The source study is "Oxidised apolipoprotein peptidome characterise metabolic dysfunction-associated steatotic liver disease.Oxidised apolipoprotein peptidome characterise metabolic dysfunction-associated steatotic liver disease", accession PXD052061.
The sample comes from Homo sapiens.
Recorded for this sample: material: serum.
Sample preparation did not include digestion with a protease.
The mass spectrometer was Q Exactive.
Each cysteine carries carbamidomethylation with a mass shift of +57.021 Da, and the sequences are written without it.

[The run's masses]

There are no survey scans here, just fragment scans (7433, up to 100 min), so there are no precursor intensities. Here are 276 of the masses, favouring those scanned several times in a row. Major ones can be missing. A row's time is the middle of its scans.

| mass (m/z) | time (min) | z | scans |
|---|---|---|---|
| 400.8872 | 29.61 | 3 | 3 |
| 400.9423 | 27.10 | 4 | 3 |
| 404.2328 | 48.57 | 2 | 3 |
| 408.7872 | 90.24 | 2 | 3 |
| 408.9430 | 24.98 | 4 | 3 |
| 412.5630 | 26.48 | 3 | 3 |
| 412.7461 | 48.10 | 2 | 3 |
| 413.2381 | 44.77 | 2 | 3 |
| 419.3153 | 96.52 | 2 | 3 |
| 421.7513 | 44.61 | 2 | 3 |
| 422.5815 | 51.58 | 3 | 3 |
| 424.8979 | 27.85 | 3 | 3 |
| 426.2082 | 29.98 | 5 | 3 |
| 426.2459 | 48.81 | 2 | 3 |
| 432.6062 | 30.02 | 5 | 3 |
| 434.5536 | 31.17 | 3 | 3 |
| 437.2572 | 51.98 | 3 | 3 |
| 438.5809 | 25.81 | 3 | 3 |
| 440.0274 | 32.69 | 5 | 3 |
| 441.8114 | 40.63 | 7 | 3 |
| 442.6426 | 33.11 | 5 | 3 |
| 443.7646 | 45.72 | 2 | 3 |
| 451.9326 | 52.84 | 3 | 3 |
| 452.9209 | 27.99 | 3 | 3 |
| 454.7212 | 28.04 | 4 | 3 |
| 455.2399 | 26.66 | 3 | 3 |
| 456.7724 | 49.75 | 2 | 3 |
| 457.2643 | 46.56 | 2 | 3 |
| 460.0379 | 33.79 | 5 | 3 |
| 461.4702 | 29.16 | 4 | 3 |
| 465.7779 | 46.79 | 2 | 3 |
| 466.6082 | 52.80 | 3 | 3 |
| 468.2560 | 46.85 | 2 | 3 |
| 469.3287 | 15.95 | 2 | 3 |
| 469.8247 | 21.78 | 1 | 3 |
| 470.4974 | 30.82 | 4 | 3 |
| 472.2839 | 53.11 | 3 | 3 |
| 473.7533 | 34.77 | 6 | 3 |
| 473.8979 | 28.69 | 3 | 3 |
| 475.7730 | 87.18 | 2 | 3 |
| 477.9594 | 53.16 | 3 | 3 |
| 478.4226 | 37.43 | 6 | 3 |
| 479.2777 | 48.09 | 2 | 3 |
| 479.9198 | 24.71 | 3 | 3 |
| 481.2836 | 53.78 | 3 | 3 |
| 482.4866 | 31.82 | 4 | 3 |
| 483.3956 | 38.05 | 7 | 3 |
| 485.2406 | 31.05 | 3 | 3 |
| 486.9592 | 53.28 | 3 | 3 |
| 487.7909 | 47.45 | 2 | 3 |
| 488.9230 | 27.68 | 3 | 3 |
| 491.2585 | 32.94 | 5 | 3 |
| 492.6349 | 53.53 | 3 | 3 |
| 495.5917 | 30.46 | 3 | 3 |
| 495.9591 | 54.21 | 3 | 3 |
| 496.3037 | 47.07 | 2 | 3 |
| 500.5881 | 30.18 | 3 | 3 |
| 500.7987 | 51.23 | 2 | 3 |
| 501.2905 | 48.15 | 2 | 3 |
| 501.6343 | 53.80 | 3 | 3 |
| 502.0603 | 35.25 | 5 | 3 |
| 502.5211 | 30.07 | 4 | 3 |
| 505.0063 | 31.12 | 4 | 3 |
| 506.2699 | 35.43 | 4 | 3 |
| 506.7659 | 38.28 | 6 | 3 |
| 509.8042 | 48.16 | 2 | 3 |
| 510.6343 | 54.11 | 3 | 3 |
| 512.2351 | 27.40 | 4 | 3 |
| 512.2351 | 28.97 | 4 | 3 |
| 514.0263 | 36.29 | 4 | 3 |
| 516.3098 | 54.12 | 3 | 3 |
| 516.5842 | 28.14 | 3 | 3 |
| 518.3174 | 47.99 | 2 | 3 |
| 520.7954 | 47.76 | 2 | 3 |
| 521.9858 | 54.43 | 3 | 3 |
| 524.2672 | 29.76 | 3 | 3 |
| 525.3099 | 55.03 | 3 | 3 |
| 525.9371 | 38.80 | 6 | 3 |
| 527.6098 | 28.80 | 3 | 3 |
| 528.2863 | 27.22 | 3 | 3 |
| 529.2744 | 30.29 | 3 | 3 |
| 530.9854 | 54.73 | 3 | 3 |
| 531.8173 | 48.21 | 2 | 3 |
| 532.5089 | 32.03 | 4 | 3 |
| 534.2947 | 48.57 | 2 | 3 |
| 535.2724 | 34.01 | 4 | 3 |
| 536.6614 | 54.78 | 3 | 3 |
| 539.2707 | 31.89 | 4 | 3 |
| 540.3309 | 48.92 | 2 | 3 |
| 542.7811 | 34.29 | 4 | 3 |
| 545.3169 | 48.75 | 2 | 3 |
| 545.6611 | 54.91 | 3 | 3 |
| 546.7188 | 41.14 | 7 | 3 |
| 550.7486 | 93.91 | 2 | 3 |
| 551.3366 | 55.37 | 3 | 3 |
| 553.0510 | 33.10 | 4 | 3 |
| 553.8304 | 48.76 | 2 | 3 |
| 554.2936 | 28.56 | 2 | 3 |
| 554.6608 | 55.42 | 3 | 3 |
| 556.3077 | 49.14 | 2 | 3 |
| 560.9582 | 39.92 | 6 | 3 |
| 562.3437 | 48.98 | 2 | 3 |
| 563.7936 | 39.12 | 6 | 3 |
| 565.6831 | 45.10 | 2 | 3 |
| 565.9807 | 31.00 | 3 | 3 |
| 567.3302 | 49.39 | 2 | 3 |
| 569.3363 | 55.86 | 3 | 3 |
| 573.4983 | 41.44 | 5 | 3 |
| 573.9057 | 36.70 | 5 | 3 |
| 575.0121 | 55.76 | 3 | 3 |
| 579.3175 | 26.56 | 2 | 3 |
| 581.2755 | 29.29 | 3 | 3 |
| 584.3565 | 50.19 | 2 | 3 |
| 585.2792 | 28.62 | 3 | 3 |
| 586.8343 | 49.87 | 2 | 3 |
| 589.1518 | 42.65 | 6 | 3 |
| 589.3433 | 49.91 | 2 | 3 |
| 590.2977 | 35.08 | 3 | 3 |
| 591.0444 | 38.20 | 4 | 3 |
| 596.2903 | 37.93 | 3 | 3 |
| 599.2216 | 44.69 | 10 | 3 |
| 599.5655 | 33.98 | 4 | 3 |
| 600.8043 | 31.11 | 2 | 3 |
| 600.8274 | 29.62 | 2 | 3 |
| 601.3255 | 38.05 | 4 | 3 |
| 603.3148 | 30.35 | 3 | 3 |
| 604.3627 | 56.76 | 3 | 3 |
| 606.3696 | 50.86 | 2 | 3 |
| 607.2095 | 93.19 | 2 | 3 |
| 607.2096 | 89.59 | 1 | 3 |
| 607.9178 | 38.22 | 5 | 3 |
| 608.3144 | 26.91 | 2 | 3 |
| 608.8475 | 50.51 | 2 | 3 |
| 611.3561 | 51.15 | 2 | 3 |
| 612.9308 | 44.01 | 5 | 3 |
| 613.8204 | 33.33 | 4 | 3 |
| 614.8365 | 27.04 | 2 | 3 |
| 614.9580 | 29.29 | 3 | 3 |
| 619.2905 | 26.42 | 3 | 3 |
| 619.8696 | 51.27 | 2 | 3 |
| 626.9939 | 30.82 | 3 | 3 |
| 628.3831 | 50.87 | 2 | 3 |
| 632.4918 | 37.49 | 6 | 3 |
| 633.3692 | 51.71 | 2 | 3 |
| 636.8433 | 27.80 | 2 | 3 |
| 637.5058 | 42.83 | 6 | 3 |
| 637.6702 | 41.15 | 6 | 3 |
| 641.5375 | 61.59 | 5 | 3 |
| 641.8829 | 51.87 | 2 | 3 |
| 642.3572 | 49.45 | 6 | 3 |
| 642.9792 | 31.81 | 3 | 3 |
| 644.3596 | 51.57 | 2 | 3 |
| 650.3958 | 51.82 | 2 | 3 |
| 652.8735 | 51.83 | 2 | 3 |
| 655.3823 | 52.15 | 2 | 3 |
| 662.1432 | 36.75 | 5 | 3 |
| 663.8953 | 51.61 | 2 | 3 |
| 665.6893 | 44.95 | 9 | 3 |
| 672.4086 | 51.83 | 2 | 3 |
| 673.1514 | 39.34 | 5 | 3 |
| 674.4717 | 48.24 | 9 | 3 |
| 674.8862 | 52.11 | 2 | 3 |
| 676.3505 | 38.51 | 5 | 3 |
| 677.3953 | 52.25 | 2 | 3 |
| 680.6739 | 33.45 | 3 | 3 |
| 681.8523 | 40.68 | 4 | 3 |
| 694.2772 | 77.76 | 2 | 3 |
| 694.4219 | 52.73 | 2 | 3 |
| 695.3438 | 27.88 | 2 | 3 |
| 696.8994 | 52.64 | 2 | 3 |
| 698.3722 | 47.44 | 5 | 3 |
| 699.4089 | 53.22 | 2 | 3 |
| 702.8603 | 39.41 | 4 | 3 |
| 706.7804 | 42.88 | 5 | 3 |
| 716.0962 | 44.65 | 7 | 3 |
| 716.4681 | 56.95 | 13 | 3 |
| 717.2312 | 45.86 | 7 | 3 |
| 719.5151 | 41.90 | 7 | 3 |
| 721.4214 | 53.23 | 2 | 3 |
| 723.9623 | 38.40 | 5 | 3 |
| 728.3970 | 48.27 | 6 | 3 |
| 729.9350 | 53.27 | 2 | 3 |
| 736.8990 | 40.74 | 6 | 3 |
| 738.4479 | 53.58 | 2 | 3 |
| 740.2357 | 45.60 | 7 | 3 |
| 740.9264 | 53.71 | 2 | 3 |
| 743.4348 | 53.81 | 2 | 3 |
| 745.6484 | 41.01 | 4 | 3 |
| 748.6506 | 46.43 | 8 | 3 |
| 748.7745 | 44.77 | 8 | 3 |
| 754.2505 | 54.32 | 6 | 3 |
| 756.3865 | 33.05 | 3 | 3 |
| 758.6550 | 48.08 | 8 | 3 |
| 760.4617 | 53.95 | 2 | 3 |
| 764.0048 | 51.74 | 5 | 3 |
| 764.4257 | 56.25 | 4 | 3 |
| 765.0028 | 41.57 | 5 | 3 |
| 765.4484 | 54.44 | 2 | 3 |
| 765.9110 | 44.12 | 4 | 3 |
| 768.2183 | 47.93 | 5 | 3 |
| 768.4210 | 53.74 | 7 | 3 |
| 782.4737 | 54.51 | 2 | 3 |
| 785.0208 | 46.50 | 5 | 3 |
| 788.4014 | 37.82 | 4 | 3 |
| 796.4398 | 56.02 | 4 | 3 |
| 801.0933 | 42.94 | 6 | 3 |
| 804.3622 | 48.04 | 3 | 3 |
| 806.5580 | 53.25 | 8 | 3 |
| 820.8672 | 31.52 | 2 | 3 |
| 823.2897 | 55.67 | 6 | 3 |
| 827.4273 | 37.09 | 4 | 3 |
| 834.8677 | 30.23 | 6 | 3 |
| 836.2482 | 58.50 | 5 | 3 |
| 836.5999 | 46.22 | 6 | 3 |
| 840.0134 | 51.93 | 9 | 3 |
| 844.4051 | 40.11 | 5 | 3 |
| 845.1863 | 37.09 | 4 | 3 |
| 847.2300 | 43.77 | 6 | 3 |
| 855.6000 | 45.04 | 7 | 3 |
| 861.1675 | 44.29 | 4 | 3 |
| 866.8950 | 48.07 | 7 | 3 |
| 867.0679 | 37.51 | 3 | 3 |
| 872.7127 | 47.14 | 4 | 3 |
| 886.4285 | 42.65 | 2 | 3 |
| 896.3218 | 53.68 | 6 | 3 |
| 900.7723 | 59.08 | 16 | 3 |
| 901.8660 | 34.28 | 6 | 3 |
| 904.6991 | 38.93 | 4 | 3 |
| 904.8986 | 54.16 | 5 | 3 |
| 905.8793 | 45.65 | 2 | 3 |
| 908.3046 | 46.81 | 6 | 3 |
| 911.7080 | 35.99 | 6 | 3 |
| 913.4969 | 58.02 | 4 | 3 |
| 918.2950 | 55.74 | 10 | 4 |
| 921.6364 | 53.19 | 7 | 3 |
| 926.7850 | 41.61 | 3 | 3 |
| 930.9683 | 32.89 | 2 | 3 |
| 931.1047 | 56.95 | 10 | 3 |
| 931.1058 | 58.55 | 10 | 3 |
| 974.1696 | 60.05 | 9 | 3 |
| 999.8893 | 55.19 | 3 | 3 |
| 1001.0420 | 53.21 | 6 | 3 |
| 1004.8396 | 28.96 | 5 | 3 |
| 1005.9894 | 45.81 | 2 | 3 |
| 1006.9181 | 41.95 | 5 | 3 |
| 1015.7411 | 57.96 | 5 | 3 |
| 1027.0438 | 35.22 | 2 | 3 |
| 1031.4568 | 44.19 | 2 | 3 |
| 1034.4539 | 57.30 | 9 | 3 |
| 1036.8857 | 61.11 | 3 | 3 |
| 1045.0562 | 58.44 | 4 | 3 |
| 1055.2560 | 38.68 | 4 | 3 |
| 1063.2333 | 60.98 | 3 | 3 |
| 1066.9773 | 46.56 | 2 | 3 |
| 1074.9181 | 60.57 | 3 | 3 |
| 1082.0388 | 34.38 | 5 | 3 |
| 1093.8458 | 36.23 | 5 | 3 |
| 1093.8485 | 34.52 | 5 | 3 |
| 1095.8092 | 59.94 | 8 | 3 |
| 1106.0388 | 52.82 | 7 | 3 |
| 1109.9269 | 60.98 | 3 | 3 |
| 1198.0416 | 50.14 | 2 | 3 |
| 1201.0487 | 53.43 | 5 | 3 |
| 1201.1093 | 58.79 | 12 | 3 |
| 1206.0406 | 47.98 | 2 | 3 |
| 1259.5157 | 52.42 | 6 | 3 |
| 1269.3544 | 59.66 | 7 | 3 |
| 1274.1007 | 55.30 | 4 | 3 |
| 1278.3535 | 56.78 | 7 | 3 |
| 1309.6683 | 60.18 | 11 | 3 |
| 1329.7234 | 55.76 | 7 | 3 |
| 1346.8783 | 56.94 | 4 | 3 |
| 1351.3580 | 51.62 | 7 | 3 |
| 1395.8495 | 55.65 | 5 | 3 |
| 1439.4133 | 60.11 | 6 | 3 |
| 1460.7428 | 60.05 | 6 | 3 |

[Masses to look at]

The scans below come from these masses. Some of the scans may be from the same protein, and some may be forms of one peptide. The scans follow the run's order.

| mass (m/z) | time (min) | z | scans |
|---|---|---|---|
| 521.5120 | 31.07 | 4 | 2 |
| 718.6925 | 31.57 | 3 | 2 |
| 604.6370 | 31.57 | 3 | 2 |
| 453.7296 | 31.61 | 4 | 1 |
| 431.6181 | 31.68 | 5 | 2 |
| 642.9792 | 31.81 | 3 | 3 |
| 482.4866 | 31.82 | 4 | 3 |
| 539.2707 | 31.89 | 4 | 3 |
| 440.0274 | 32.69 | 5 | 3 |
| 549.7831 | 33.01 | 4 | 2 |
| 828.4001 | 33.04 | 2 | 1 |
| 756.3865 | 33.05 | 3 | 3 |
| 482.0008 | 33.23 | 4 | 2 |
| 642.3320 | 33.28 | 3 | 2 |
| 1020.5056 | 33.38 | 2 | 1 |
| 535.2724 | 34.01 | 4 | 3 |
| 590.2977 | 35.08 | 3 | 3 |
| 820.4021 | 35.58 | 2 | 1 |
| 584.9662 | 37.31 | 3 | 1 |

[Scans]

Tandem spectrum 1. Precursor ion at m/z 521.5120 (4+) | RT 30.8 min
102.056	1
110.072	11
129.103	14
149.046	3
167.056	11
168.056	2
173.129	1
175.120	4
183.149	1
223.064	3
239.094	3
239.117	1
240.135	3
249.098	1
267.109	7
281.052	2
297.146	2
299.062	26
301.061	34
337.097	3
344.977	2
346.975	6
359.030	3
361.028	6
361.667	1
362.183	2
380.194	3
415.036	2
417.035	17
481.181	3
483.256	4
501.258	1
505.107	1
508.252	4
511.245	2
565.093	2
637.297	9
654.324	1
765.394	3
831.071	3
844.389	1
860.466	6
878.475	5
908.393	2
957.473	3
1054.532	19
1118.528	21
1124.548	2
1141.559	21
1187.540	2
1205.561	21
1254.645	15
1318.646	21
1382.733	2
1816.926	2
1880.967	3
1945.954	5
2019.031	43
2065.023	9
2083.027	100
First choice: HELQEKLSPLGEEM(+15.99)RDR (firm)
Peak identities: {"2083.03": "parent", "1118.53": "y9", "1318.65": "y11", "1141.56": "y10-CH4SO", "1205.56": "y10", "1054.53": "y9-CH4SO", "1254.65": "y11-CH4SO", "110.07": "imm H", "637.30": "b5", "267.11": "b2", "860.47": "b7-H2O", "878.48": "b7", "1945.95": "y16", "175.12": "y1", "483.26": "b8(2+)", "508.25": "b4", "380.19": "b3", "765.39": "b6", "957.47": "y8-CH4SO", "908.39": "y7", "362.18": "b3-H2O", "511.25": "y8(2+)", "1816.93": "y15", "1382.73": "y12-CH4SO", "297.15": "y4(2+)", "1187.54": "y10-H2O", "844.39": "y7-CH4SO", "102.06": "imm E", "239.12": "a2", "249.10": "b2-H2O", "361.67": "y5(2+)"}

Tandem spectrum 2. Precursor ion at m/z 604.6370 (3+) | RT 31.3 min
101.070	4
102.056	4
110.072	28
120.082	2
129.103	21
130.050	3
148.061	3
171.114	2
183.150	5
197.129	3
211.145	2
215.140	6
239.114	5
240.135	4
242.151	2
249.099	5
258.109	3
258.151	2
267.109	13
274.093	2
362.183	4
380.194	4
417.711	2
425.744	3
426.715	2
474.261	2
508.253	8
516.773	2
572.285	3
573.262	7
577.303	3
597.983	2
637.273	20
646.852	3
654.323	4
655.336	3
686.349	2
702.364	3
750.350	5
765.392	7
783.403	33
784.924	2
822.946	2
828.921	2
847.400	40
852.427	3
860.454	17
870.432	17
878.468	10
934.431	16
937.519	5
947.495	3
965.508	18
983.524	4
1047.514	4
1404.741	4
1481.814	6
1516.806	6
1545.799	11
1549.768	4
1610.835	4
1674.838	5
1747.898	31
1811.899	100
Against scan 1, the neutral mass is about 271.13 Da lighter. The peaks in common include that scan's b2, b3, b4, b6 and b7. Moved by the same mass: scan 1's y9 to 847.40 (y7 here), y10 to 934.43 (y8 here), y11 to 1047.51 (y9 here), y15 to 1545.80 (y13 here), y16 to 1674.84 (y14 here).
First choice: HELQEKLSPLGEEM(+15.99)R (firm)
Peak identities: {"1811.90": "parent", "847.40": "y7", "783.40": "y7-CH4SO", "110.07": "imm H", "965.51": "b8", "870.43": "y8-CH4SO", "934.43": "y8", "267.11": "b2", "1545.80": "y13", "878.47": "b7", "508.25": "b4", "765.39": "b6", "573.26": "y5-CH4SO", "1674.84": "y14", "750.35": "y6", "183.15": "internal-PL-CO", "249.10": "b2-H2O", "239.11": "a2", "1047.51": "y9", "983.52": "y9-CH4SO", "362.18": "b3-H2O", "1610.84": "y14-CH4SO", "380.19": "b3", "101.07": "imm Q", "102.06": "imm E", "258.11": "internal-QE", "947.50": "b8-H2O", "686.35": "y6-CH4SO", "171.11": "internal-LG", "242.15": "internal-LQ", "211.15": "internal-PL", "828.92": "y14-H2O(2+)"}

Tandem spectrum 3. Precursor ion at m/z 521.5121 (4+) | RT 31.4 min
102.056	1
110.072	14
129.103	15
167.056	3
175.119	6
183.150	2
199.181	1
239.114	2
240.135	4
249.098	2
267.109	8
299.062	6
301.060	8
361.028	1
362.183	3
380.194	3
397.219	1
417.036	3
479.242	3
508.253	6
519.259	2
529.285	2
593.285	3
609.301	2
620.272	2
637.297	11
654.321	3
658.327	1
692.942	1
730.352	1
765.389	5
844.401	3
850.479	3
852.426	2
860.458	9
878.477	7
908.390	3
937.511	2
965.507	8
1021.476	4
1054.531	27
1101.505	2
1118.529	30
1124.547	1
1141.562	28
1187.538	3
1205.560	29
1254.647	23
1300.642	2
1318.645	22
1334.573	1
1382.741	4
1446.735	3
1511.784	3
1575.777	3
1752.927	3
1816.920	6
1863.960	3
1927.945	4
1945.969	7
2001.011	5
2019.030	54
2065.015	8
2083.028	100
The same precursor as scan 1. Recurring here: that scan's b7, y1, y7, y9, y10, y11, y15 and y16.
First choice: HELQEKLSPLGEEM(+15.99)RDR (firm)
Peak identities: {"2083.03": "parent", "1118.53": "y9", "1205.56": "y10", "1141.56": "y10-CH4SO", "1054.53": "y9-CH4SO", "1254.65": "y11-CH4SO", "1318.65": "y11", "110.07": "imm H", "637.30": "b5", "860.46": "b7-H2O", "267.11": "b2", "965.51": "b8", "878.48": "b7", "1945.97": "y16", "175.12": "y1", "508.25": "b4", "1816.92": "y15", "765.39": "b6", "1927.95": "y16-H2O", "1021.48": "y8", "1382.74": "y12-CH4SO", "380.19": "b3", "908.39": "y7", "1446.74": "y12", "1752.93": "y15-CH4SO", "1575.78": "y13", "362.18": "b3-H2O", "593.29": "y4", "1511.78": "y13-CH4SO", "850.48": "a7", "1101.51": "y9-NH3", "529.29": "y4-CH4SO", "852.43": "y14(2+)", "1300.64": "y11-H2O", "239.11": "a2", "609.30": "a5", "620.27": "b5-NH3", "937.51": "a8", "249.10": "b2-H2O", "102.06": "imm E", "658.33": "y5-CH4SO"}

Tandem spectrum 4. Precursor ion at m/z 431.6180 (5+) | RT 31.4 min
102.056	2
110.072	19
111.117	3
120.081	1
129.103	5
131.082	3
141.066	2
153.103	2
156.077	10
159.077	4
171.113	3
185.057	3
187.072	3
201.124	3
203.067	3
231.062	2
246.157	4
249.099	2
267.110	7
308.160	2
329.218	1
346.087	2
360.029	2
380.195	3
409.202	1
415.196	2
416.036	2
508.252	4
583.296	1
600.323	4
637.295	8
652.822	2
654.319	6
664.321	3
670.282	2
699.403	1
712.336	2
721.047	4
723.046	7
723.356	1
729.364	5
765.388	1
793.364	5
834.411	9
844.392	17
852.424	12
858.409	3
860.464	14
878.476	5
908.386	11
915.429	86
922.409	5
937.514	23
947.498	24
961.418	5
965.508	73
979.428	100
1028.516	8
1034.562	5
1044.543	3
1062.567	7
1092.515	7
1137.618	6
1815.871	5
Relative to scan 3, this peptide measures about 71.03 Da heavier. The peaks in common include scan 3's b2, b3, b4, b5, b6, b7 and b8. Moved by the same mass: scan 3's y1 to 246.16 (y2 here), y4 to 664.32 (y5 here), y7 to 979.43 (y8 here), y8 to 1092.52 (y9 here).
First choice: HELQEKLSPLGEEM(+15.99)RDRA (firm)
Peak identities: {"979.43": "y8", "915.43": "y8-CH4SO", "965.51": "b8", "947.50": "b8-H2O", "937.51": "a8", "110.07": "imm H", "860.46": "b7-H2O", "1028.52": "y9-CH4SO", "637.30": "b5", "1062.57": "b9", "1092.52": "y9", "267.11": "b2", "793.36": "y6", "1034.56": "a9", "729.36": "y6-CH4SO", "961.42": "y8-H2O", "922.41": "y7", "878.48": "b7", "246.16": "y2", "508.25": "b4", "159.08": "internal-GE-CO", "600.32": "y5-CH4SO", "664.32": "y5", "201.12": "internal-LS", "1044.54": "b9-H2O", "187.07": "internal-GE", "171.11": "internal-LG", "858.41": "y7-CH4SO", "380.20": "b3", "102.06": "imm E", "249.10": "b2-H2O", "329.22": "internal-KLS", "765.39": "b6"}

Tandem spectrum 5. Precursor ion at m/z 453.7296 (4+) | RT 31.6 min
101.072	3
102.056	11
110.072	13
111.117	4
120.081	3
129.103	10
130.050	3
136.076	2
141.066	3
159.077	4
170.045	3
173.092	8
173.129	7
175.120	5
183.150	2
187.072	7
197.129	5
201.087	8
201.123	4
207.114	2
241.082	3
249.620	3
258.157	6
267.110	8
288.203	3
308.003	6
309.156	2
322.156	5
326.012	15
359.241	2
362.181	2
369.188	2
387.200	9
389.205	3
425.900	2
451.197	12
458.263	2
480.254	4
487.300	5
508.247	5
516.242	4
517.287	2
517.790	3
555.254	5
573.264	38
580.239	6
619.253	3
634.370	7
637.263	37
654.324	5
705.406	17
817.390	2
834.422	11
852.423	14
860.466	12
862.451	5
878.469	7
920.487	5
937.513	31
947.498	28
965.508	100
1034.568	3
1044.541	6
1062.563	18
The same neutral mass as scan 2, at another charge and at about the same time. Recurring here: scan 2's b2, b4, b7 and b8.
First choice: HELQEKLSPLGEEM(+15.99)R (firm)
Peak identities: {"965.51": "b8", "573.26": "y5-CH4SO", "637.26": "y5", "937.51": "a8", "947.50": "b8-H2O", "1062.56": "b9", "110.07": "imm H", "451.20": "y3", "860.47": "b7-H2O", "102.06": "imm E", "387.20": "y3-CH4SO", "267.11": "b2", "173.13": "internal-LS-CO", "878.47": "b7", "187.07": "internal-GE", "258.16": "y2-CH4SO", "580.24": "y4", "1044.54": "b9-H2O", "175.12": "y1", "508.25": "b4", "322.16": "y2", "516.24": "y4-CH4SO", "201.12": "internal-LS", "159.08": "internal-GE-CO", "1034.57": "a9", "101.07": "imm Q", "619.25": "y5-H2O", "458.26": "internal-EKLS", "362.18": "b3-H2O"}

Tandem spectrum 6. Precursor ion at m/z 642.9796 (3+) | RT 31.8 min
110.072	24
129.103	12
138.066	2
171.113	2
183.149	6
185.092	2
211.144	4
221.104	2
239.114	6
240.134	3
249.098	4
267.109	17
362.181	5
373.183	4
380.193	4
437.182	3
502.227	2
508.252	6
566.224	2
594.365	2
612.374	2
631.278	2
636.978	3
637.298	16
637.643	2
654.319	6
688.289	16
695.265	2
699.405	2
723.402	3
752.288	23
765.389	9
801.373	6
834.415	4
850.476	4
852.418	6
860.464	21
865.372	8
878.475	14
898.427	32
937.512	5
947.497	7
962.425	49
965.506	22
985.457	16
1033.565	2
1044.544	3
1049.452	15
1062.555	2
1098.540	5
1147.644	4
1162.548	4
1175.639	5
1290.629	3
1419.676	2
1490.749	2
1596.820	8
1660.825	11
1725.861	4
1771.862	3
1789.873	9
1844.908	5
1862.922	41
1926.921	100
Compared with scan 5, this peptide measures about 115.03 Da heavier. Shared peaks include scan 5's b2, b4, b7, b8 and b9. Moved by the same mass: that scan's y2 to 437.18 (y3 here), y3 to 566.22 (y4 here), y4 to 695.27 (y5 here), y5 to 752.29 (y6 here).
First choice: HELQEKLSPLGEEM(+15.99)RD (firm)
Peak identities: {"1926.92": "parent", "962.43": "y8", "898.43": "y8-CH4SO", "110.07": "imm H", "752.29": "y6", "965.51": "b8", "860.46": "b7-H2O", "267.11": "b2", "985.46": "y9-CH4SO", "637.30": "b5", "688.29": "y6-CH4SO", "1049.45": "y9", "878.48": "b7", "1660.83": "y14", "1789.87": "y15", "765.39": "b6", "865.37": "y7", "1596.82": "y14-CH4SO", "947.50": "b8-H2O", "183.15": "internal-PL-CO", "801.37": "y7-CH4SO", "508.25": "b4", "239.11": "a2", "1098.54": "y10-CH4SO", "937.51": "a8", "362.18": "b3-H2O", "1175.64": "b10", "249.10": "b2-H2O", "850.48": "a7", "380.19": "b3", "1725.86": "y15-CH4SO", "1162.55": "y10", "1147.64": "a10", "211.14": "internal-PL", "373.18": "y3-CH4SO", "636.98": "parent-H2O(3+)", "1771.86": "y15-H2O", "1290.63": "y11", "437.18": "y3", "1044.54": "b9-H2O", "1062.56": "b9", "566.22": "y4", "695.27": "y5", "171.11": "internal-LG", "185.09": "internal-SP", "1419.68": "y12", "1490.75": "b13", "502.23": "y4-CH4SO"}

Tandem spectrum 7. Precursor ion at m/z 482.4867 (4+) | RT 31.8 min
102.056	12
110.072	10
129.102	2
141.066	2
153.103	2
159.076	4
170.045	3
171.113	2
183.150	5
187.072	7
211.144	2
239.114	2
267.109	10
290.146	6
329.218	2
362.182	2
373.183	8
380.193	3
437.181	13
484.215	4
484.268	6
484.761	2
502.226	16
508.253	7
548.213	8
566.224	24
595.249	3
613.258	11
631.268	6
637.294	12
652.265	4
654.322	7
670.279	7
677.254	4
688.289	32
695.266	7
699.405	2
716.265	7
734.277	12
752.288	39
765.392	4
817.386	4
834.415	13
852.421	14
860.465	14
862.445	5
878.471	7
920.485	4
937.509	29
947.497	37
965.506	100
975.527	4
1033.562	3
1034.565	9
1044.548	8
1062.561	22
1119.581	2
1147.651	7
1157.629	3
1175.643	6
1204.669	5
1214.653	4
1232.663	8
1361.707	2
The same neutral mass as scan 6, in a different charge state and at about the same time. Shared peaks include that scan's b7, b8, b9, b10, y3, y4, y5 and y6.
First choice: HELQEKLSPLGEEM(+15.99)RD (firm)
Peak identities: {"965.51": "b8", "752.29": "y6", "947.50": "b8-H2O", "688.29": "y6-CH4SO", "937.51": "a8", "566.22": "y4", "1062.56": "b9", "502.23": "y4-CH4SO", "860.47": "b7-H2O", "437.18": "y3", "102.06": "imm E", "734.28": "y6-H2O", "637.29": "b5", "267.11": "b2", "110.07": "imm H", "1034.57": "a9", "373.18": "y3-CH4SO", "1232.66": "b11", "548.21": "y4-H2O", "1044.55": "b9-H2O", "695.27": "y5", "1147.65": "a10", "187.07": "internal-GE", "508.25": "b4", "878.47": "b7", "1175.64": "b10", "631.27": "y5-CH4SO", "290.15": "y2", "183.15": "internal-PL-CO", "1204.67": "a11", "159.08": "internal-GE-CO", "765.39": "b6", "677.25": "y5-H2O", "1214.65": "b11-H2O", "380.19": "b3", "1157.63": "b10-H2O", "362.18": "b3-H2O", "1361.71": "b12", "329.22": "internal-KLS", "239.11": "a2", "211.14": "internal-PL", "171.11": "internal-LG"}

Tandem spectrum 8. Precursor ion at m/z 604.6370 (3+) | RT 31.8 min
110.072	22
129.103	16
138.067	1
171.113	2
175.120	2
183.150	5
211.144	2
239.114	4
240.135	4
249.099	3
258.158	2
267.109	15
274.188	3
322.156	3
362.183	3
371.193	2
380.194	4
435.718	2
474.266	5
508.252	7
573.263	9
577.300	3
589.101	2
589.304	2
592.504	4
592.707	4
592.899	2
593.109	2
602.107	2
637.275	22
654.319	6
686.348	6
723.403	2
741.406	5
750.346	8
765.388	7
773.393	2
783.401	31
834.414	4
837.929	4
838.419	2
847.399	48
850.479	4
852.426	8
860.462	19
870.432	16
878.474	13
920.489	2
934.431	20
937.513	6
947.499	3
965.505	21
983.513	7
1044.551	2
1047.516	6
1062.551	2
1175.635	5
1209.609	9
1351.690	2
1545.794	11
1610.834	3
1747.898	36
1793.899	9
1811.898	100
The same precursor as scan 2. Recurring here: scan 2's b6, b7, b8, y6, y7, y8, y9 and y13.
First choice: HELQEKLSPLGEEM(+15.99)R (firm)
Peak identities: {"1811.90": "parent", "847.40": "y7", "783.40": "y7-CH4SO", "110.07": "imm H", "965.51": "b8", "934.43": "y8", "860.46": "b7-H2O", "870.43": "y8-CH4SO", "267.11": "b2", "878.47": "b7", "1545.79": "y13", "573.26": "y5-CH4SO", "750.35": "y6", "765.39": "b6", "508.25": "b4", "983.51": "y9-CH4SO", "1047.52": "y9", "937.51": "a8", "686.35": "y6-CH4SO", "1175.64": "b10", "239.11": "a2", "850.48": "a7", "837.93": "y14(2+)", "380.19": "b3", "362.18": "b3-H2O", "249.10": "b2-H2O", "1610.83": "y14-CH4SO", "947.50": "b8-H2O", "322.16": "y2", "258.16": "y2-CH4SO", "371.19": "internal-ELQ", "175.12": "y1", "1044.55": "b9-H2O", "1062.55": "b9"}

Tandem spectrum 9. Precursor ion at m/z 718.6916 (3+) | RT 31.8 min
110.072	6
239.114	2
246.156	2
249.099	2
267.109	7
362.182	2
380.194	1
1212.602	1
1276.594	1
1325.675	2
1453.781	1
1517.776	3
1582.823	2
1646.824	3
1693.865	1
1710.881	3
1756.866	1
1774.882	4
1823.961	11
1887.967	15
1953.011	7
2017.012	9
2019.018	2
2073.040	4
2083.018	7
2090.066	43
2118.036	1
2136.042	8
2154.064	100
The same neutral mass as scan 4, in a different charge state and at about the same time. Shared peaks include that scan's b2, b3 and y2.
First choice: HELQEKLSPLGEEM(+15.99)RDRA (good)
Peak identities: {"2154.06": "parent", "1887.97": "y16", "1823.96": "y16-CH4SO", "2017.01": "y17", "1953.01": "y17-CH4SO", "267.11": "b2", "110.07": "imm H", "1774.88": "y15", "1517.78": "y13", "1710.88": "y15-CH4SO", "1646.82": "y14", "1582.82": "y14-CH4SO", "362.18": "b3-H2O", "239.11": "a2", "1325.68": "y12-CH4SO", "249.10": "b2-H2O", "246.16": "y2", "1756.87": "y15-H2O", "1453.78": "y13-CH4SO", "1276.59": "y11", "380.19": "b3", "1212.60": "y11-CH4SO"}

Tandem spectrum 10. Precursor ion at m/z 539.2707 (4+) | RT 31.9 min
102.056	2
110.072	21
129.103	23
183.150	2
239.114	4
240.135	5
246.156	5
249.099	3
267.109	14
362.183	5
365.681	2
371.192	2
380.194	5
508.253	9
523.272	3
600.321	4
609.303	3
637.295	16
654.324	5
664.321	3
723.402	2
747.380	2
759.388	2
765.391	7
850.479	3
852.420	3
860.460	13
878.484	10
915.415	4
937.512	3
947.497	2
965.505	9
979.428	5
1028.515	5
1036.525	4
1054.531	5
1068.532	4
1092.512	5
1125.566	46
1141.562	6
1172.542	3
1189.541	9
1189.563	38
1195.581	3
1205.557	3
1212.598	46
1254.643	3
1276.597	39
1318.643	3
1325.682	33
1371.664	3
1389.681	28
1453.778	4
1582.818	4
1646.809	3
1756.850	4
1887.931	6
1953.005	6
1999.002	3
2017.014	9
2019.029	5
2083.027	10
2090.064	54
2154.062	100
The same neutral mass as scan 4, at another charge and at about the same time. Recurring here: scan 4's b4, b5, b6, b8, y2, y5, y8 and y9.
First choice: HELQEKLSPLGEEM(+15.99)RDRA (firm)
Peak identities: {"2154.06": "parent", "1212.60": "y11-CH4SO", "1125.57": "y10-CH4SO", "1276.60": "y11", "1189.56": "y10", "1325.68": "y12-CH4SO", "1389.68": "y12", "110.07": "imm H", "637.30": "b5", "267.11": "b2", "860.46": "b7-H2O", "965.51": "b8", "508.25": "b4", "2017.01": "y17", "765.39": "b6", "1953.01": "y17-CH4SO", "979.43": "y8", "1092.51": "y9", "246.16": "y2", "380.19": "b3", "362.18": "b3-H2O", "1028.52": "y9-CH4SO", "1453.78": "y13-CH4SO", "600.32": "y5-CH4SO", "1582.82": "y14-CH4SO", "239.11": "a2", "1172.54": "y10-NH3", "664.32": "y5", "523.27": "b9-NH3(2+)", "937.51": "a8", "249.10": "b2-H2O", "1371.66": "y12-H2O", "609.30": "a5", "1999.00": "y17-H2O", "1646.81": "y14", "947.50": "b8-H2O", "102.06": "imm E", "759.39": "y13(2+)", "371.19": "internal-ELQ", "747.38": "b6-H2O"}

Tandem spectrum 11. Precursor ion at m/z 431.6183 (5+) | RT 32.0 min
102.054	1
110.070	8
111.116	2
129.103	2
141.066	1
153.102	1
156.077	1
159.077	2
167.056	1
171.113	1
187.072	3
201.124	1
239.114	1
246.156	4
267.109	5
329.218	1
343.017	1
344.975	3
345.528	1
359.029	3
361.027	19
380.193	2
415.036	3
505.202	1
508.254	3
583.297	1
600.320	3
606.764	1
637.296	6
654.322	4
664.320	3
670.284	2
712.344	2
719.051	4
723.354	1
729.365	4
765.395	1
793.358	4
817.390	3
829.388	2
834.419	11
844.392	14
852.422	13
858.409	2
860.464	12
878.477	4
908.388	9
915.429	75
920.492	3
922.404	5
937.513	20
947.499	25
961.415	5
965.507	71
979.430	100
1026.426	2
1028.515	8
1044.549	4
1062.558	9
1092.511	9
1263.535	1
Same neutral mass as scan 10, at another charge and at about the same time. The peaks in common include scan 10's b4, b5, b6, b8, y2, y5, y8 and y9.
First choice: HELQEKLSPLGEEM(+15.99)RDRA (firm)
Peak identities: {"979.43": "y8", "915.43": "y8-CH4SO", "965.51": "b8", "947.50": "b8-H2O", "937.51": "a8", "860.46": "b7-H2O", "1062.56": "b9", "1092.51": "y9", "1028.52": "y9-CH4SO", "110.07": "imm H", "637.30": "b5", "922.40": "y7", "267.11": "b2", "961.42": "y8-H2O", "878.48": "b7", "793.36": "y6", "729.37": "y6-CH4SO", "246.16": "y2", "1044.55": "b9-H2O", "508.25": "b4", "664.32": "y5", "600.32": "y5-CH4SO", "187.07": "internal-GE", "858.41": "y7-CH4SO", "159.08": "internal-GE-CO", "380.19": "b3", "102.05": "imm E", "171.11": "internal-LG", "765.40": "b6", "201.12": "internal-LS", "329.22": "internal-KLS", "239.11": "a2"}

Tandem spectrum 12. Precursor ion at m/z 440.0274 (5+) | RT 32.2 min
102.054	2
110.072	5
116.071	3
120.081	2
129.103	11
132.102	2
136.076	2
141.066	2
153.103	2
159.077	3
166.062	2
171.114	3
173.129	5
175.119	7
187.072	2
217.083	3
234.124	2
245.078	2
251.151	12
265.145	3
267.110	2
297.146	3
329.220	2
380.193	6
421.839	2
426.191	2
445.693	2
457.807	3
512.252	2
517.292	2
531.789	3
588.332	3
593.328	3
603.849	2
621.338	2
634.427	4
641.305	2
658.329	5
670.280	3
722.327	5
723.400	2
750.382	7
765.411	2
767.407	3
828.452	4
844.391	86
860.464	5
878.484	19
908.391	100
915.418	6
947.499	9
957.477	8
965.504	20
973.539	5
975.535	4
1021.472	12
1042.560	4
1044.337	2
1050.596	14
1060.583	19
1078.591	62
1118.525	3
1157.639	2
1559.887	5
Against scan 3, the neutral mass is about 113.08 Da heavier. Recurring here: scan 3's y1, y7, y8 and y9. Shifted by that mass: scan 3's b2 to 380.19 (b3 here), b4 to 621.34 (b5 here), b5 to 750.38 (b6 here), b6 to 878.48 (b7 here), b8 to 1078.59 (b9 here).
First choice: LHELQEKLSPLGEEM(+15.99)RDR (firm)
Peak identities: {"908.39": "y7", "844.39": "y7-CH4SO", "1078.59": "b9", "878.48": "b7", "1060.58": "b9-H2O", "1050.60": "a9", "1021.47": "y8", "251.15": "b2", "957.48": "y8-CH4SO", "175.12": "y1", "750.38": "b6", "380.19": "b3", "658.33": "y5-CH4SO", "722.33": "y5", "973.54": "b8-H2O", "110.07": "imm H", "860.46": "b7-H2O", "588.33": "b10(2+)", "1118.53": "y9", "297.15": "y4(2+)", "171.11": "internal-LG", "265.15": "y4-CH4SO(2+)", "159.08": "internal-GE-CO", "621.34": "b5", "1157.64": "b10-H2O", "187.07": "internal-GE", "445.69": "y7-H2O(2+)", "426.19": "y6(2+)", "329.22": "internal-KLS", "102.05": "imm E", "267.11": "internal-HE"}

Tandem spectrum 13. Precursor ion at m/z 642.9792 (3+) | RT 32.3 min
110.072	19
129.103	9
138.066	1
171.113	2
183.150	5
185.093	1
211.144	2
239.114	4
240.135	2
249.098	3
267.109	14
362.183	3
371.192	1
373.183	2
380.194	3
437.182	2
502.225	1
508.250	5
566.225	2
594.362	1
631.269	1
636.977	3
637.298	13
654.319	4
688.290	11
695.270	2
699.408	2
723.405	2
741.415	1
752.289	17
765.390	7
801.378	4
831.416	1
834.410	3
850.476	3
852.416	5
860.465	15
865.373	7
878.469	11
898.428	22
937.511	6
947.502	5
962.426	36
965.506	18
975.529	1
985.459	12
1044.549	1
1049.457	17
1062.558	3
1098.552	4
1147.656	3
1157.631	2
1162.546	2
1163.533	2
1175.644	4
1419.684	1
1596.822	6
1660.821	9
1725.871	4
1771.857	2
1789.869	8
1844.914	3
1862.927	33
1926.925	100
The same precursor as scan 6. Shared peaks include scan 6's y6, y7, y8, y9, y10, y12, y14 and y15.
First choice: HELQEKLSPLGEEM(+15.99)RD (firm)
Peak identities: {"1926.93": "parent", "962.43": "y8", "898.43": "y8-CH4SO", "110.07": "imm H", "965.51": "b8", "1049.46": "y9", "752.29": "y6", "860.47": "b7-H2O", "267.11": "b2", "637.30": "b5", "985.46": "y9-CH4SO", "688.29": "y6-CH4SO", "878.47": "b7", "1660.82": "y14", "1789.87": "y15", "765.39": "b6", "865.37": "y7", "1596.82": "y14-CH4SO", "937.51": "a8", "183.15": "internal-PL-CO", "947.50": "b8-H2O", "508.25": "b4", "801.38": "y7-CH4SO", "1175.64": "b10", "239.11": "a2", "1725.87": "y15-CH4SO", "636.98": "parent-H2O(3+)", "1147.66": "a10", "850.48": "a7", "362.18": "b3-H2O", "249.10": "b2-H2O", "380.19": "b3", "1062.56": "b9", "437.18": "y3", "566.23": "y4", "211.14": "internal-PL", "1162.55": "y10", "373.18": "y3-CH4SO", "695.27": "y5", "1771.86": "y15-H2O", "171.11": "internal-LG", "1157.63": "b10-H2O", "502.23": "y4-CH4SO", "1044.55": "b9-H2O", "1419.68": "y12", "371.19": "internal-ELQ", "185.09": "internal-SP", "631.27": "y5-CH4SO"}

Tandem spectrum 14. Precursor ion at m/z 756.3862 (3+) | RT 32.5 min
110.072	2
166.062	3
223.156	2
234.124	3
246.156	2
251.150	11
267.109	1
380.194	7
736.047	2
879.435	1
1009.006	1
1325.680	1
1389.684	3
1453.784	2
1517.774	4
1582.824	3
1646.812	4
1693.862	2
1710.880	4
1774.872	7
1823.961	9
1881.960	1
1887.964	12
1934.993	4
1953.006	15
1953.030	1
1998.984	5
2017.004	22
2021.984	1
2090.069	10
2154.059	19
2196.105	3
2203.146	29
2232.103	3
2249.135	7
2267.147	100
Relative to scan 12, the neutral mass is about 71.04 Da heavier. Shared peaks include scan 12's b2 and b3. Shifted by that mass: that scan's y1 to 246.16 (y2 here).
First choice: LHELQEKLSPLGEEM(+15.99)RDRA (good)
Peak identities: {"2267.15": "parent", "2017.00": "y17", "2154.06": "y18", "1953.01": "y17-CH4SO", "1887.96": "y16", "251.15": "b2", "2090.07": "y18-CH4SO", "1823.96": "y16-CH4SO", "1774.87": "y15", "380.19": "b3", "1998.98": "y17-H2O", "1710.88": "y15-CH4SO", "1646.81": "y14", "1517.77": "y13", "1582.82": "y14-CH4SO", "1389.68": "y12", "110.07": "imm H", "223.16": "a2", "1453.78": "y13-CH4SO", "246.16": "y2", "1325.68": "y12-CH4SO", "1009.01": "y17(2+)", "879.44": "y15-NH3(2+)", "2021.98": "b17"}

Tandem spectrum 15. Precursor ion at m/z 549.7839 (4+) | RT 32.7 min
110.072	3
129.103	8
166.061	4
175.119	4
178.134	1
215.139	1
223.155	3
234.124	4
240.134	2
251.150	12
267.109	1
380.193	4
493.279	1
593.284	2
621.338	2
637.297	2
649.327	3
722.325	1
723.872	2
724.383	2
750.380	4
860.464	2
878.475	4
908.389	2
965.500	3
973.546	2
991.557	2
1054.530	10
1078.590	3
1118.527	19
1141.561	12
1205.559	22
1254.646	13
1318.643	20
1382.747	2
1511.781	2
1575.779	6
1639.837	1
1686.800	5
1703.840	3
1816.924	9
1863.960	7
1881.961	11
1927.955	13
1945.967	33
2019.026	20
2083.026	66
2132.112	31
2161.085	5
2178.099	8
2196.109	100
The same neutral mass as scan 12, at another charge. Recurring here: that scan's b5, b6, b7, b9, y1, y5, y7 and y9.
First choice: LHELQEKLSPLGEEM(+15.99)RDR (firm)
Peak identities: {"2196.11": "parent", "2083.03": "y17", "1945.97": "y16", "1205.56": "y10", "2019.03": "y17-CH4SO", "1318.64": "y11", "1118.53": "y9", "1254.65": "y11-CH4SO", "1927.96": "y16-H2O", "1141.56": "y10-CH4SO", "251.15": "b2", "1881.96": "y16-CH4SO", "1054.53": "y9-CH4SO", "1816.92": "y15", "1575.78": "y13", "1686.80": "y14-NH3", "750.38": "b6", "380.19": "b3", "878.48": "b7", "175.12": "y1", "110.07": "imm H", "649.33": "y16(3+)", "223.16": "a2", "1703.84": "y14", "1078.59": "b9", "1511.78": "y13-CH4SO", "593.28": "y4", "991.56": "b8", "723.87": "y12(2+)", "621.34": "b5", "860.46": "b7-H2O", "1382.75": "y12-CH4SO", "973.55": "b8-H2O", "908.39": "y7", "1639.84": "y14-CH4SO", "267.11": "internal-HE", "722.33": "y5", "493.28": "b4"}

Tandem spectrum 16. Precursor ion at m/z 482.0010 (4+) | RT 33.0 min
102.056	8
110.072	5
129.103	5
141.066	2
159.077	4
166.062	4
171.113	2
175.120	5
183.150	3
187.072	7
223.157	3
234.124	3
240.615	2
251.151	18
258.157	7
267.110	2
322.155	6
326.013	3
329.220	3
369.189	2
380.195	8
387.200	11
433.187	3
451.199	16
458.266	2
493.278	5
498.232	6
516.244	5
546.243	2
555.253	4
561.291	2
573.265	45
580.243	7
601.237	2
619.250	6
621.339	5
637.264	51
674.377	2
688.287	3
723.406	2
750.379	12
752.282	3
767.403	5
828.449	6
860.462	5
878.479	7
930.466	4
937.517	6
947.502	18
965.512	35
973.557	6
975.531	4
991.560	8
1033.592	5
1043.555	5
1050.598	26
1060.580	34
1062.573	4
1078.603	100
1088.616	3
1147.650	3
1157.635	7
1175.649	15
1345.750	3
Compared with scan 5, the neutral mass is about 113.09 Da heavier. The peaks in common include scan 5's y1, y2, y3, y4 and y5. Moved by the same mass: that scan's b2 to 380.20 (b3 here), b4 to 621.34 (b5 here), b7 to 991.56 (b8 here), b8 to 1078.60 (b9 here), b9 to 1175.65 (b10 here).
First choice: LHELQEKLSPLGEEM(+15.99)R (firm)
Peak identities: {"1078.60": "b9", "637.26": "y5", "573.27": "y5-CH4SO", "1060.58": "b9-H2O", "1050.60": "a9", "251.15": "b2", "451.20": "y3", "1175.65": "b10", "750.38": "b6", "387.20": "y3-CH4SO", "991.56": "b8", "380.20": "b3", "102.06": "imm E", "258.16": "y2-CH4SO", "580.24": "y4", "878.48": "b7", "187.07": "internal-GE", "1157.64": "b10-H2O", "322.16": "y2", "619.25": "y5-H2O", "973.56": "b8-H2O", "621.34": "b5", "516.24": "y4-CH4SO", "175.12": "y1", "860.46": "b7-H2O", "493.28": "b4", "110.07": "imm H", "159.08": "internal-GE-CO", "1147.65": "a10", "1345.75": "b12", "433.19": "y3-H2O", "223.16": "a2", "329.22": "internal-KLS", "171.11": "internal-LG", "267.11": "internal-HE", "458.27": "internal-EKLS"}

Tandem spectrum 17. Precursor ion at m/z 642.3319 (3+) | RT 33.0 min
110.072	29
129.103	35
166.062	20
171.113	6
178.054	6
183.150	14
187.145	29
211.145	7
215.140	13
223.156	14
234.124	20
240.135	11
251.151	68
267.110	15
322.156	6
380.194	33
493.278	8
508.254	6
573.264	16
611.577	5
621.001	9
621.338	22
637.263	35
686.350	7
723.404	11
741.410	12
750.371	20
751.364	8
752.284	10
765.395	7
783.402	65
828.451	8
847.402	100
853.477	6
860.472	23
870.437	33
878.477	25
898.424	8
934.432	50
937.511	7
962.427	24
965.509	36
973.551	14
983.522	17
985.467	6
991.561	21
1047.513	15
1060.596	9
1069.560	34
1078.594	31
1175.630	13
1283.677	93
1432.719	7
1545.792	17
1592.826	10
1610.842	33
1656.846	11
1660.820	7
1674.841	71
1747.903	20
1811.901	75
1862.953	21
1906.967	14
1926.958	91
The same neutral mass as scan 16, at another charge and at about the same time. Shared peaks include that scan's b3, b4, b5, b7, b8, b9, y2 and y5.
First choice: LHELQEKLSPLGEEM(+15.99)R (firm)
Peak identities: {"847.40": "y7", "1811.90": "y15", "1674.84": "y14", "251.15": "b2", "783.40": "y7-CH4SO", "934.43": "y8", "637.26": "y5", "380.19": "b3", "1610.84": "y14-CH4SO", "870.44": "y8-CH4SO", "1078.59": "b9", "110.07": "imm H", "878.48": "b7", "860.47": "b7-H2O", "621.34": "b5", "991.56": "b8", "1747.90": "y15-CH4SO", "1545.79": "y13", "983.52": "y9-CH4SO", "573.26": "y5-CH4SO", "1047.51": "y9", "267.11": "internal-HE", "183.15": "internal-PL-CO", "223.16": "a2", "973.55": "b8-H2O", "1656.85": "y14-H2O", "621.00": "parent-CH4SO(3+)", "493.28": "b4", "686.35": "y6-CH4SO", "1432.72": "y12", "211.15": "internal-PL", "508.25": "internal-HELQ", "322.16": "y2", "171.11": "internal-LG"}

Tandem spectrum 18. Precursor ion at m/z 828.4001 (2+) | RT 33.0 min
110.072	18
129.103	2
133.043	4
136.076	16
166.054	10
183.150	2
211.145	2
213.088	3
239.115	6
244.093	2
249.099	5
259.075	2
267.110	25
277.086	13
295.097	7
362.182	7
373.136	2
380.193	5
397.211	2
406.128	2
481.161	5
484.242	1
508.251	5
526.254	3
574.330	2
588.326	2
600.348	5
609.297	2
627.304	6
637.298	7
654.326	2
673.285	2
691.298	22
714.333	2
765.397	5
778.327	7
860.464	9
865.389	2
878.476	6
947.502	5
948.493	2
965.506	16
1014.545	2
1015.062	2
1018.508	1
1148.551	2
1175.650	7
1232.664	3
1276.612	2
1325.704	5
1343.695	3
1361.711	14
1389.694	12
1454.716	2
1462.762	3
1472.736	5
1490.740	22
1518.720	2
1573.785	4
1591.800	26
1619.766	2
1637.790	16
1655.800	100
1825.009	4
Against scan 2, the neutral mass is about 156.10 Da lighter. Recurring here: that scan's b2, b3, b4, b6, b7 and b8. Shifted by that mass: that scan's y7 to 691.30 (y6 here), y8 to 778.33 (y7 here), y13 to 1389.69 (y12 here).
First choice: HELQEKLSPLGEEM(+15.99) (firm)
Peak identities: {"1655.80": "parent", "267.11": "b2", "1490.74": "b13", "691.30": "y6", "110.07": "imm H", "965.51": "b8", "1361.71": "b12", "277.09": "y2-H2O", "1389.69": "y12", "166.05": "y1", "860.46": "b7-H2O", "778.33": "y7", "1175.65": "b10", "637.30": "b5", "362.18": "b3-H2O", "295.10": "y2", "878.48": "b7", "239.12": "a2", "627.30": "y6-CH4SO", "249.10": "b2-H2O", "947.50": "b8-H2O", "1325.70": "y12-CH4SO", "765.40": "b6", "1472.74": "b13-H2O", "481.16": "y4", "508.25": "b4", "380.19": "b3", "1343.70": "b12-H2O", "526.25": "internal-PLGEE", "1232.66": "b11", "1462.76": "a13", "397.21": "internal-PLGE", "183.15": "internal-PL-CO", "588.33": "b10(2+)", "211.15": "internal-PL", "406.13": "y3-H2O", "1148.55": "y10", "1276.61": "y11", "609.30": "a5", "673.29": "y6-H2O", "714.33": "y7-CH4SO"}

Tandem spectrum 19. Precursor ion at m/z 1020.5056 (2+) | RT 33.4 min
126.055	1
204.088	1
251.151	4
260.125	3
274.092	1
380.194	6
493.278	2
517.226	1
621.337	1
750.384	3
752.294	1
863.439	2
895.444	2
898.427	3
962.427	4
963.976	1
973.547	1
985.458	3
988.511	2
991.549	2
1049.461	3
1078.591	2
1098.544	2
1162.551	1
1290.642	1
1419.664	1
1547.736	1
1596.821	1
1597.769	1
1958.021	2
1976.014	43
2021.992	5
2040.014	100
Against scan 7, this peptide measures about 113.08 Da heavier. Shared peaks include scan 7's y6. Shifted by that mass: that scan's b2 to 380.19 (b3 here), b3 to 493.28 (b4 here), b4 to 621.34 (b5 here), b5 to 750.38 (b6 here), b7 to 991.55 (b8 here).
First choice: LHELQEKLSPLGEEM(+15.99)RD (firm)
Peak identities: {"2040.01": "parent", "380.19": "b3", "251.15": "b2", "962.43": "y8", "985.46": "y9-CH4SO", "1049.46": "y9", "898.43": "y8-CH4SO", "750.38": "b6", "988.51": "parent-CH4SO(2+)", "991.55": "b8", "493.28": "b4", "1078.59": "b9", "1098.54": "y10-CH4SO", "895.44": "y15(2+)", "863.44": "y15-CH4SO(2+)", "973.55": "b8-H2O", "1290.64": "y11", "621.34": "b5", "963.98": "y16(2+)", "1162.55": "y10", "1419.66": "y12", "1547.74": "y13", "752.29": "y6", "1596.82": "y14-CH4SO"}

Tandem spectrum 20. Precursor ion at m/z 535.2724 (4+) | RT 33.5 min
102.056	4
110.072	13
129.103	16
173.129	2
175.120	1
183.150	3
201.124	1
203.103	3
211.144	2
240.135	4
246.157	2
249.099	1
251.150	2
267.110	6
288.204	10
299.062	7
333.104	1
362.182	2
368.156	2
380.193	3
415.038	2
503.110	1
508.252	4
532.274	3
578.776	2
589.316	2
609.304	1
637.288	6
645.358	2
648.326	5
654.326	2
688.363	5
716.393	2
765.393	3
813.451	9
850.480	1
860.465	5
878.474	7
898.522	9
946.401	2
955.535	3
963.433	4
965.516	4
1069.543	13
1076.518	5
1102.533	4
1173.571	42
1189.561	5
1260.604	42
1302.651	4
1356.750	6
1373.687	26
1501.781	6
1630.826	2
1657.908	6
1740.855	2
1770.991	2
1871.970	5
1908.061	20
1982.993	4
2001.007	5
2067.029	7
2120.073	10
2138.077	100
Against scan 9, the neutral mass is about 15.99 Da lighter. The peaks in common include that scan's b2, b3 and y2. Moved by the same mass: scan 9's y11 to 1260.60, y13 to 1501.78, y14 to 1630.83, y16 to 1871.97, y17 to 2001.01.
First choice: HELQEKLSPLGEEMRDRA (firm)
Peak identities: {"2138.08": "parent", "1173.57": "y10", "1260.60": "y11", "1373.69": "y12", "110.07": "imm H", "1069.54": "parent(2+)", "878.47": "b7", "267.11": "b2", "1501.78": "y13", "648.33": "y5", "1871.97": "y16", "860.47": "b7-H2O", "2001.01": "y17", "1076.52": "y9", "963.43": "y8", "508.25": "b4", "1982.99": "y17-H2O", "965.52": "b8", "102.06": "imm E", "765.39": "b6", "183.15": "internal-PL-CO", "380.19": "b3", "246.16": "y2", "362.18": "b3-H2O", "1630.83": "y14", "173.13": "internal-LS-CO", "946.40": "y8-NH3", "578.78": "y10-NH3(2+)", "211.14": "internal-PL", "850.48": "a7", "201.12": "internal-LS", "249.10": "b2-H2O"}

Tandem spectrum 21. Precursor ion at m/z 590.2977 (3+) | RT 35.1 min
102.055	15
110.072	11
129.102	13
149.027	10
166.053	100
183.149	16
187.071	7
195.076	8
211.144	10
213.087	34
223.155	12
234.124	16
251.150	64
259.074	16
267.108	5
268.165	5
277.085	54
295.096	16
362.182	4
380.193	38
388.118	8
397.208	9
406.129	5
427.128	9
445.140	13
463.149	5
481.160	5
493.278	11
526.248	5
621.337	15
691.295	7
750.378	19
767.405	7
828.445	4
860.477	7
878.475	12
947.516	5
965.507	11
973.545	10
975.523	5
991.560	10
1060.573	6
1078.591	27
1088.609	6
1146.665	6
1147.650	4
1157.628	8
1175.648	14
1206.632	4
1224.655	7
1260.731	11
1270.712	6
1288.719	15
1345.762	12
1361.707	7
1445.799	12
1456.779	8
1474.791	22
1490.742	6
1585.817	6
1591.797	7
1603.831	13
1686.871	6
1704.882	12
Relative to scan 18, the neutral mass is about 113.09 Da heavier. Recurring here: that scan's y1, y2, y4 and y6. Moved by the same mass: scan 18's b2 to 380.19 (b3 here), b3 to 493.28 (b4 here), b4 to 621.34 (b5 here), b5 to 750.38 (b6 here), b6 to 878.48 (b7 here).
First choice: LHELQEKLSPLGEEM(+15.99) (firm)
Peak identities: {"166.05": "y1", "251.15": "b2", "277.09": "y2-H2O", "380.19": "b3", "1078.59": "b9", "1474.79": "b13", "750.38": "b6", "295.10": "y2", "183.15": "internal-PL-CO", "102.06": "imm E", "621.34": "b5", "1288.72": "b11", "1175.65": "b10", "1603.83": "b14", "878.48": "b7", "223.16": "a2", "1345.76": "b12", "110.07": "imm H", "1260.73": "a11", "493.28": "b4", "973.55": "b8-H2O", "991.56": "b8", "211.14": "internal-PL", "397.21": "internal-PLGE", "1456.78": "b13-H2O", "1157.63": "b10-H2O", "691.30": "y6", "1591.80": "y14-CH4SO", "187.07": "internal-GE", "1585.82": "b14-H2O", "1060.57": "b9-H2O", "1270.71": "b11-H2O", "463.15": "y4-H2O", "526.25": "internal-PLGEE", "406.13": "y3-H2O", "267.11": "internal-HE", "481.16": "y4", "268.17": "internal-PLG", "362.18": "b3-H2O", "1147.65": "a10"}

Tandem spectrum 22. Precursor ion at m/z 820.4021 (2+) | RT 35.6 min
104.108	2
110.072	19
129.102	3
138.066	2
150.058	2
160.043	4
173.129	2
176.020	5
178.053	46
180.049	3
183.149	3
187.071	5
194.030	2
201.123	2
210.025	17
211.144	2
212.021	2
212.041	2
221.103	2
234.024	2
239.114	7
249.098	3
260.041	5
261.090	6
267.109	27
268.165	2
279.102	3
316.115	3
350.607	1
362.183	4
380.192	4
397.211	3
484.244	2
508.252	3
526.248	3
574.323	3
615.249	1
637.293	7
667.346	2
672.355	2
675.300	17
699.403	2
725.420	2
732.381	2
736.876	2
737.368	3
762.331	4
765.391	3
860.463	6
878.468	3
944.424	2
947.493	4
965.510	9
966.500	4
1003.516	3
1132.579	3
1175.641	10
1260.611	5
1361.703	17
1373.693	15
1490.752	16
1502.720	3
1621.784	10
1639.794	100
Compared with scan 18, this peptide measures about 16.00 Da lighter. Recurring here: scan 18's b4, b5, b6, b7, b8, b10, b12 and b13. Moved by the same mass: scan 18's y1 to 150.06, y2 to 279.10, y6 to 675.30, y7 to 762.33, y11 to 1260.61.
First choice: HELQEKLSPLGEEM (firm)
Peak identities: {"1639.79": "parent", "267.11": "b2", "110.07": "imm H", "1361.70": "b12", "675.30": "y6", "1490.75": "b13", "1373.69": "y12", "1175.64": "b10", "965.51": "b8", "239.11": "a2", "637.29": "b5", "261.09": "y2-H2O", "860.46": "b7-H2O", "1260.61": "y11", "187.07": "internal-GE", "362.18": "b3-H2O", "947.49": "b8-H2O", "762.33": "y7", "380.19": "b3", "526.25": "internal-PLGEE", "765.39": "b6", "1003.52": "y9", "878.47": "b7", "249.10": "b2-H2O", "508.25": "b4", "737.37": "b13-NH3(2+)", "1502.72": "y13", "183.15": "internal-PL-CO", "316.12": "internal-GEE", "279.10": "y2", "672.36": "b12-H2O(2+)", "268.17": "internal-PLG", "150.06": "y1", "211.14": "internal-PL", "736.88": "b13-H2O(2+)", "201.12": "internal-LS", "173.13": "internal-LS-CO"}

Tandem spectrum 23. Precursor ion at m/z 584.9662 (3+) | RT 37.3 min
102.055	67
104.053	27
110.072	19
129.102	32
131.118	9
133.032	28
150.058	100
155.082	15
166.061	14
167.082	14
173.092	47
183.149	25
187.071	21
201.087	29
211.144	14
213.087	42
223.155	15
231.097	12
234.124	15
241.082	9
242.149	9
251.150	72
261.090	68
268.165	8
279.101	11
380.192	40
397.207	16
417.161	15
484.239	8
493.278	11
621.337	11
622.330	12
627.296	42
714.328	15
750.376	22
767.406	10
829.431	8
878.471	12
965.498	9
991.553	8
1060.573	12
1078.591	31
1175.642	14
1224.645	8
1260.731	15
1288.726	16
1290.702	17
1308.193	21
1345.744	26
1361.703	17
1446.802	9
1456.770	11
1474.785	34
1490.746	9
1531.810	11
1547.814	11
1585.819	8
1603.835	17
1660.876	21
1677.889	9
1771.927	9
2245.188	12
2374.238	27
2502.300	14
Against scan 21, the neutral mass is about 15.99 Da lighter. Recurring here: scan 21's b7, b8, b9, b10, b11, b12, b13 and b14. Shifted by that mass: scan 21's y1 to 150.06, y2 to 279.10.
First choice: LHELQEKLSPLGEEM (firm)
Peak identities: {"150.06": "y1", "251.15": "b2", "261.09": "y2-H2O", "102.06": "imm E", "380.19": "b3", "1474.79": "b13", "1078.59": "b9", "104.05": "imm M", "1345.74": "b12", "183.15": "internal-PL-CO", "750.38": "b6", "187.07": "internal-GE", "110.07": "imm H", "1603.84": "b14", "1288.73": "b11", "397.21": "internal-PLGE", "223.16": "a2", "1260.73": "a11", "211.14": "internal-PL", "1175.64": "b10", "878.47": "b7", "1060.57": "b9-H2O", "1456.77": "b13-H2O", "279.10": "y2", "493.28": "b4", "621.34": "b5", "242.15": "internal-LQ", "1446.80": "a13", "1585.82": "b14-H2O", "991.55": "b8", "268.17": "internal-PLG"}

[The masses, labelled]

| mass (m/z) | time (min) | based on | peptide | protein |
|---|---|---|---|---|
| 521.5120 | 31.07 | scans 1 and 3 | HELQEKLSPLGEEM(+15.99)RDR | APOA1 |
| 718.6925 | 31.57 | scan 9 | HELQEKLSPLGEEM(+15.99)RDRA | APOA1 |
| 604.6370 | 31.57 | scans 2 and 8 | HELQEKLSPLGEEM(+15.99)R | APOA1 |
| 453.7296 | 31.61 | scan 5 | HELQEKLSPLGEEM(+15.99)R | APOA1 |
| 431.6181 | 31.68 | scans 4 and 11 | HELQEKLSPLGEEM(+15.99)RDRA | APOA1 |
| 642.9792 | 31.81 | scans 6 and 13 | HELQEKLSPLGEEM(+15.99)RD | APOA1 |
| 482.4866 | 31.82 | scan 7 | HELQEKLSPLGEEM(+15.99)RD | APOA1 |
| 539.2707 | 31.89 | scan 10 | HELQEKLSPLGEEM(+15.99)RDRA | APOA1 |
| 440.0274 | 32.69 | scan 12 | LHELQEKLSPLGEEM(+15.99)RDR | APOA1 |
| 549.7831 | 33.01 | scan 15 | LHELQEKLSPLGEEM(+15.99)RDR | APOA1 |
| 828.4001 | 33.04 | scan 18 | HELQEKLSPLGEEM(+15.99) | APOA1 |
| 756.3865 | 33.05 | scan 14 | LHELQEKLSPLGEEM(+15.99)RDRA | APOA1 |
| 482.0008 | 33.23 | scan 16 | LHELQEKLSPLGEEM(+15.99)R | APOA1 |
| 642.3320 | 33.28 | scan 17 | LHELQEKLSPLGEEM(+15.99)R | APOA1 |
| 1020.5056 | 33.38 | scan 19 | LHELQEKLSPLGEEM(+15.99)RD | APOA1 |
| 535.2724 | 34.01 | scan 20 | HELQEKLSPLGEEMRDRA | APOA1 |
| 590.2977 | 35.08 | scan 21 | LHELQEKLSPLGEEM(+15.99) | APOA1 |
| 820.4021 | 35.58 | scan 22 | HELQEKLSPLGEEM | APOA1 |
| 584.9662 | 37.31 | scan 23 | LHELQEKLSPLGEEM | APOA1 |

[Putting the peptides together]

- Scans 1, 2, 3, 4, 5, 6, 7, 8, 9, 10, 11, 12, 13, 14, 15, 16, 17, 18, 19, 20, 21, 22 and 23: 10 peptides of Apolipoprotein A-I (APOA1, P02647). These scans cover residues 158-176 of its 267 residues.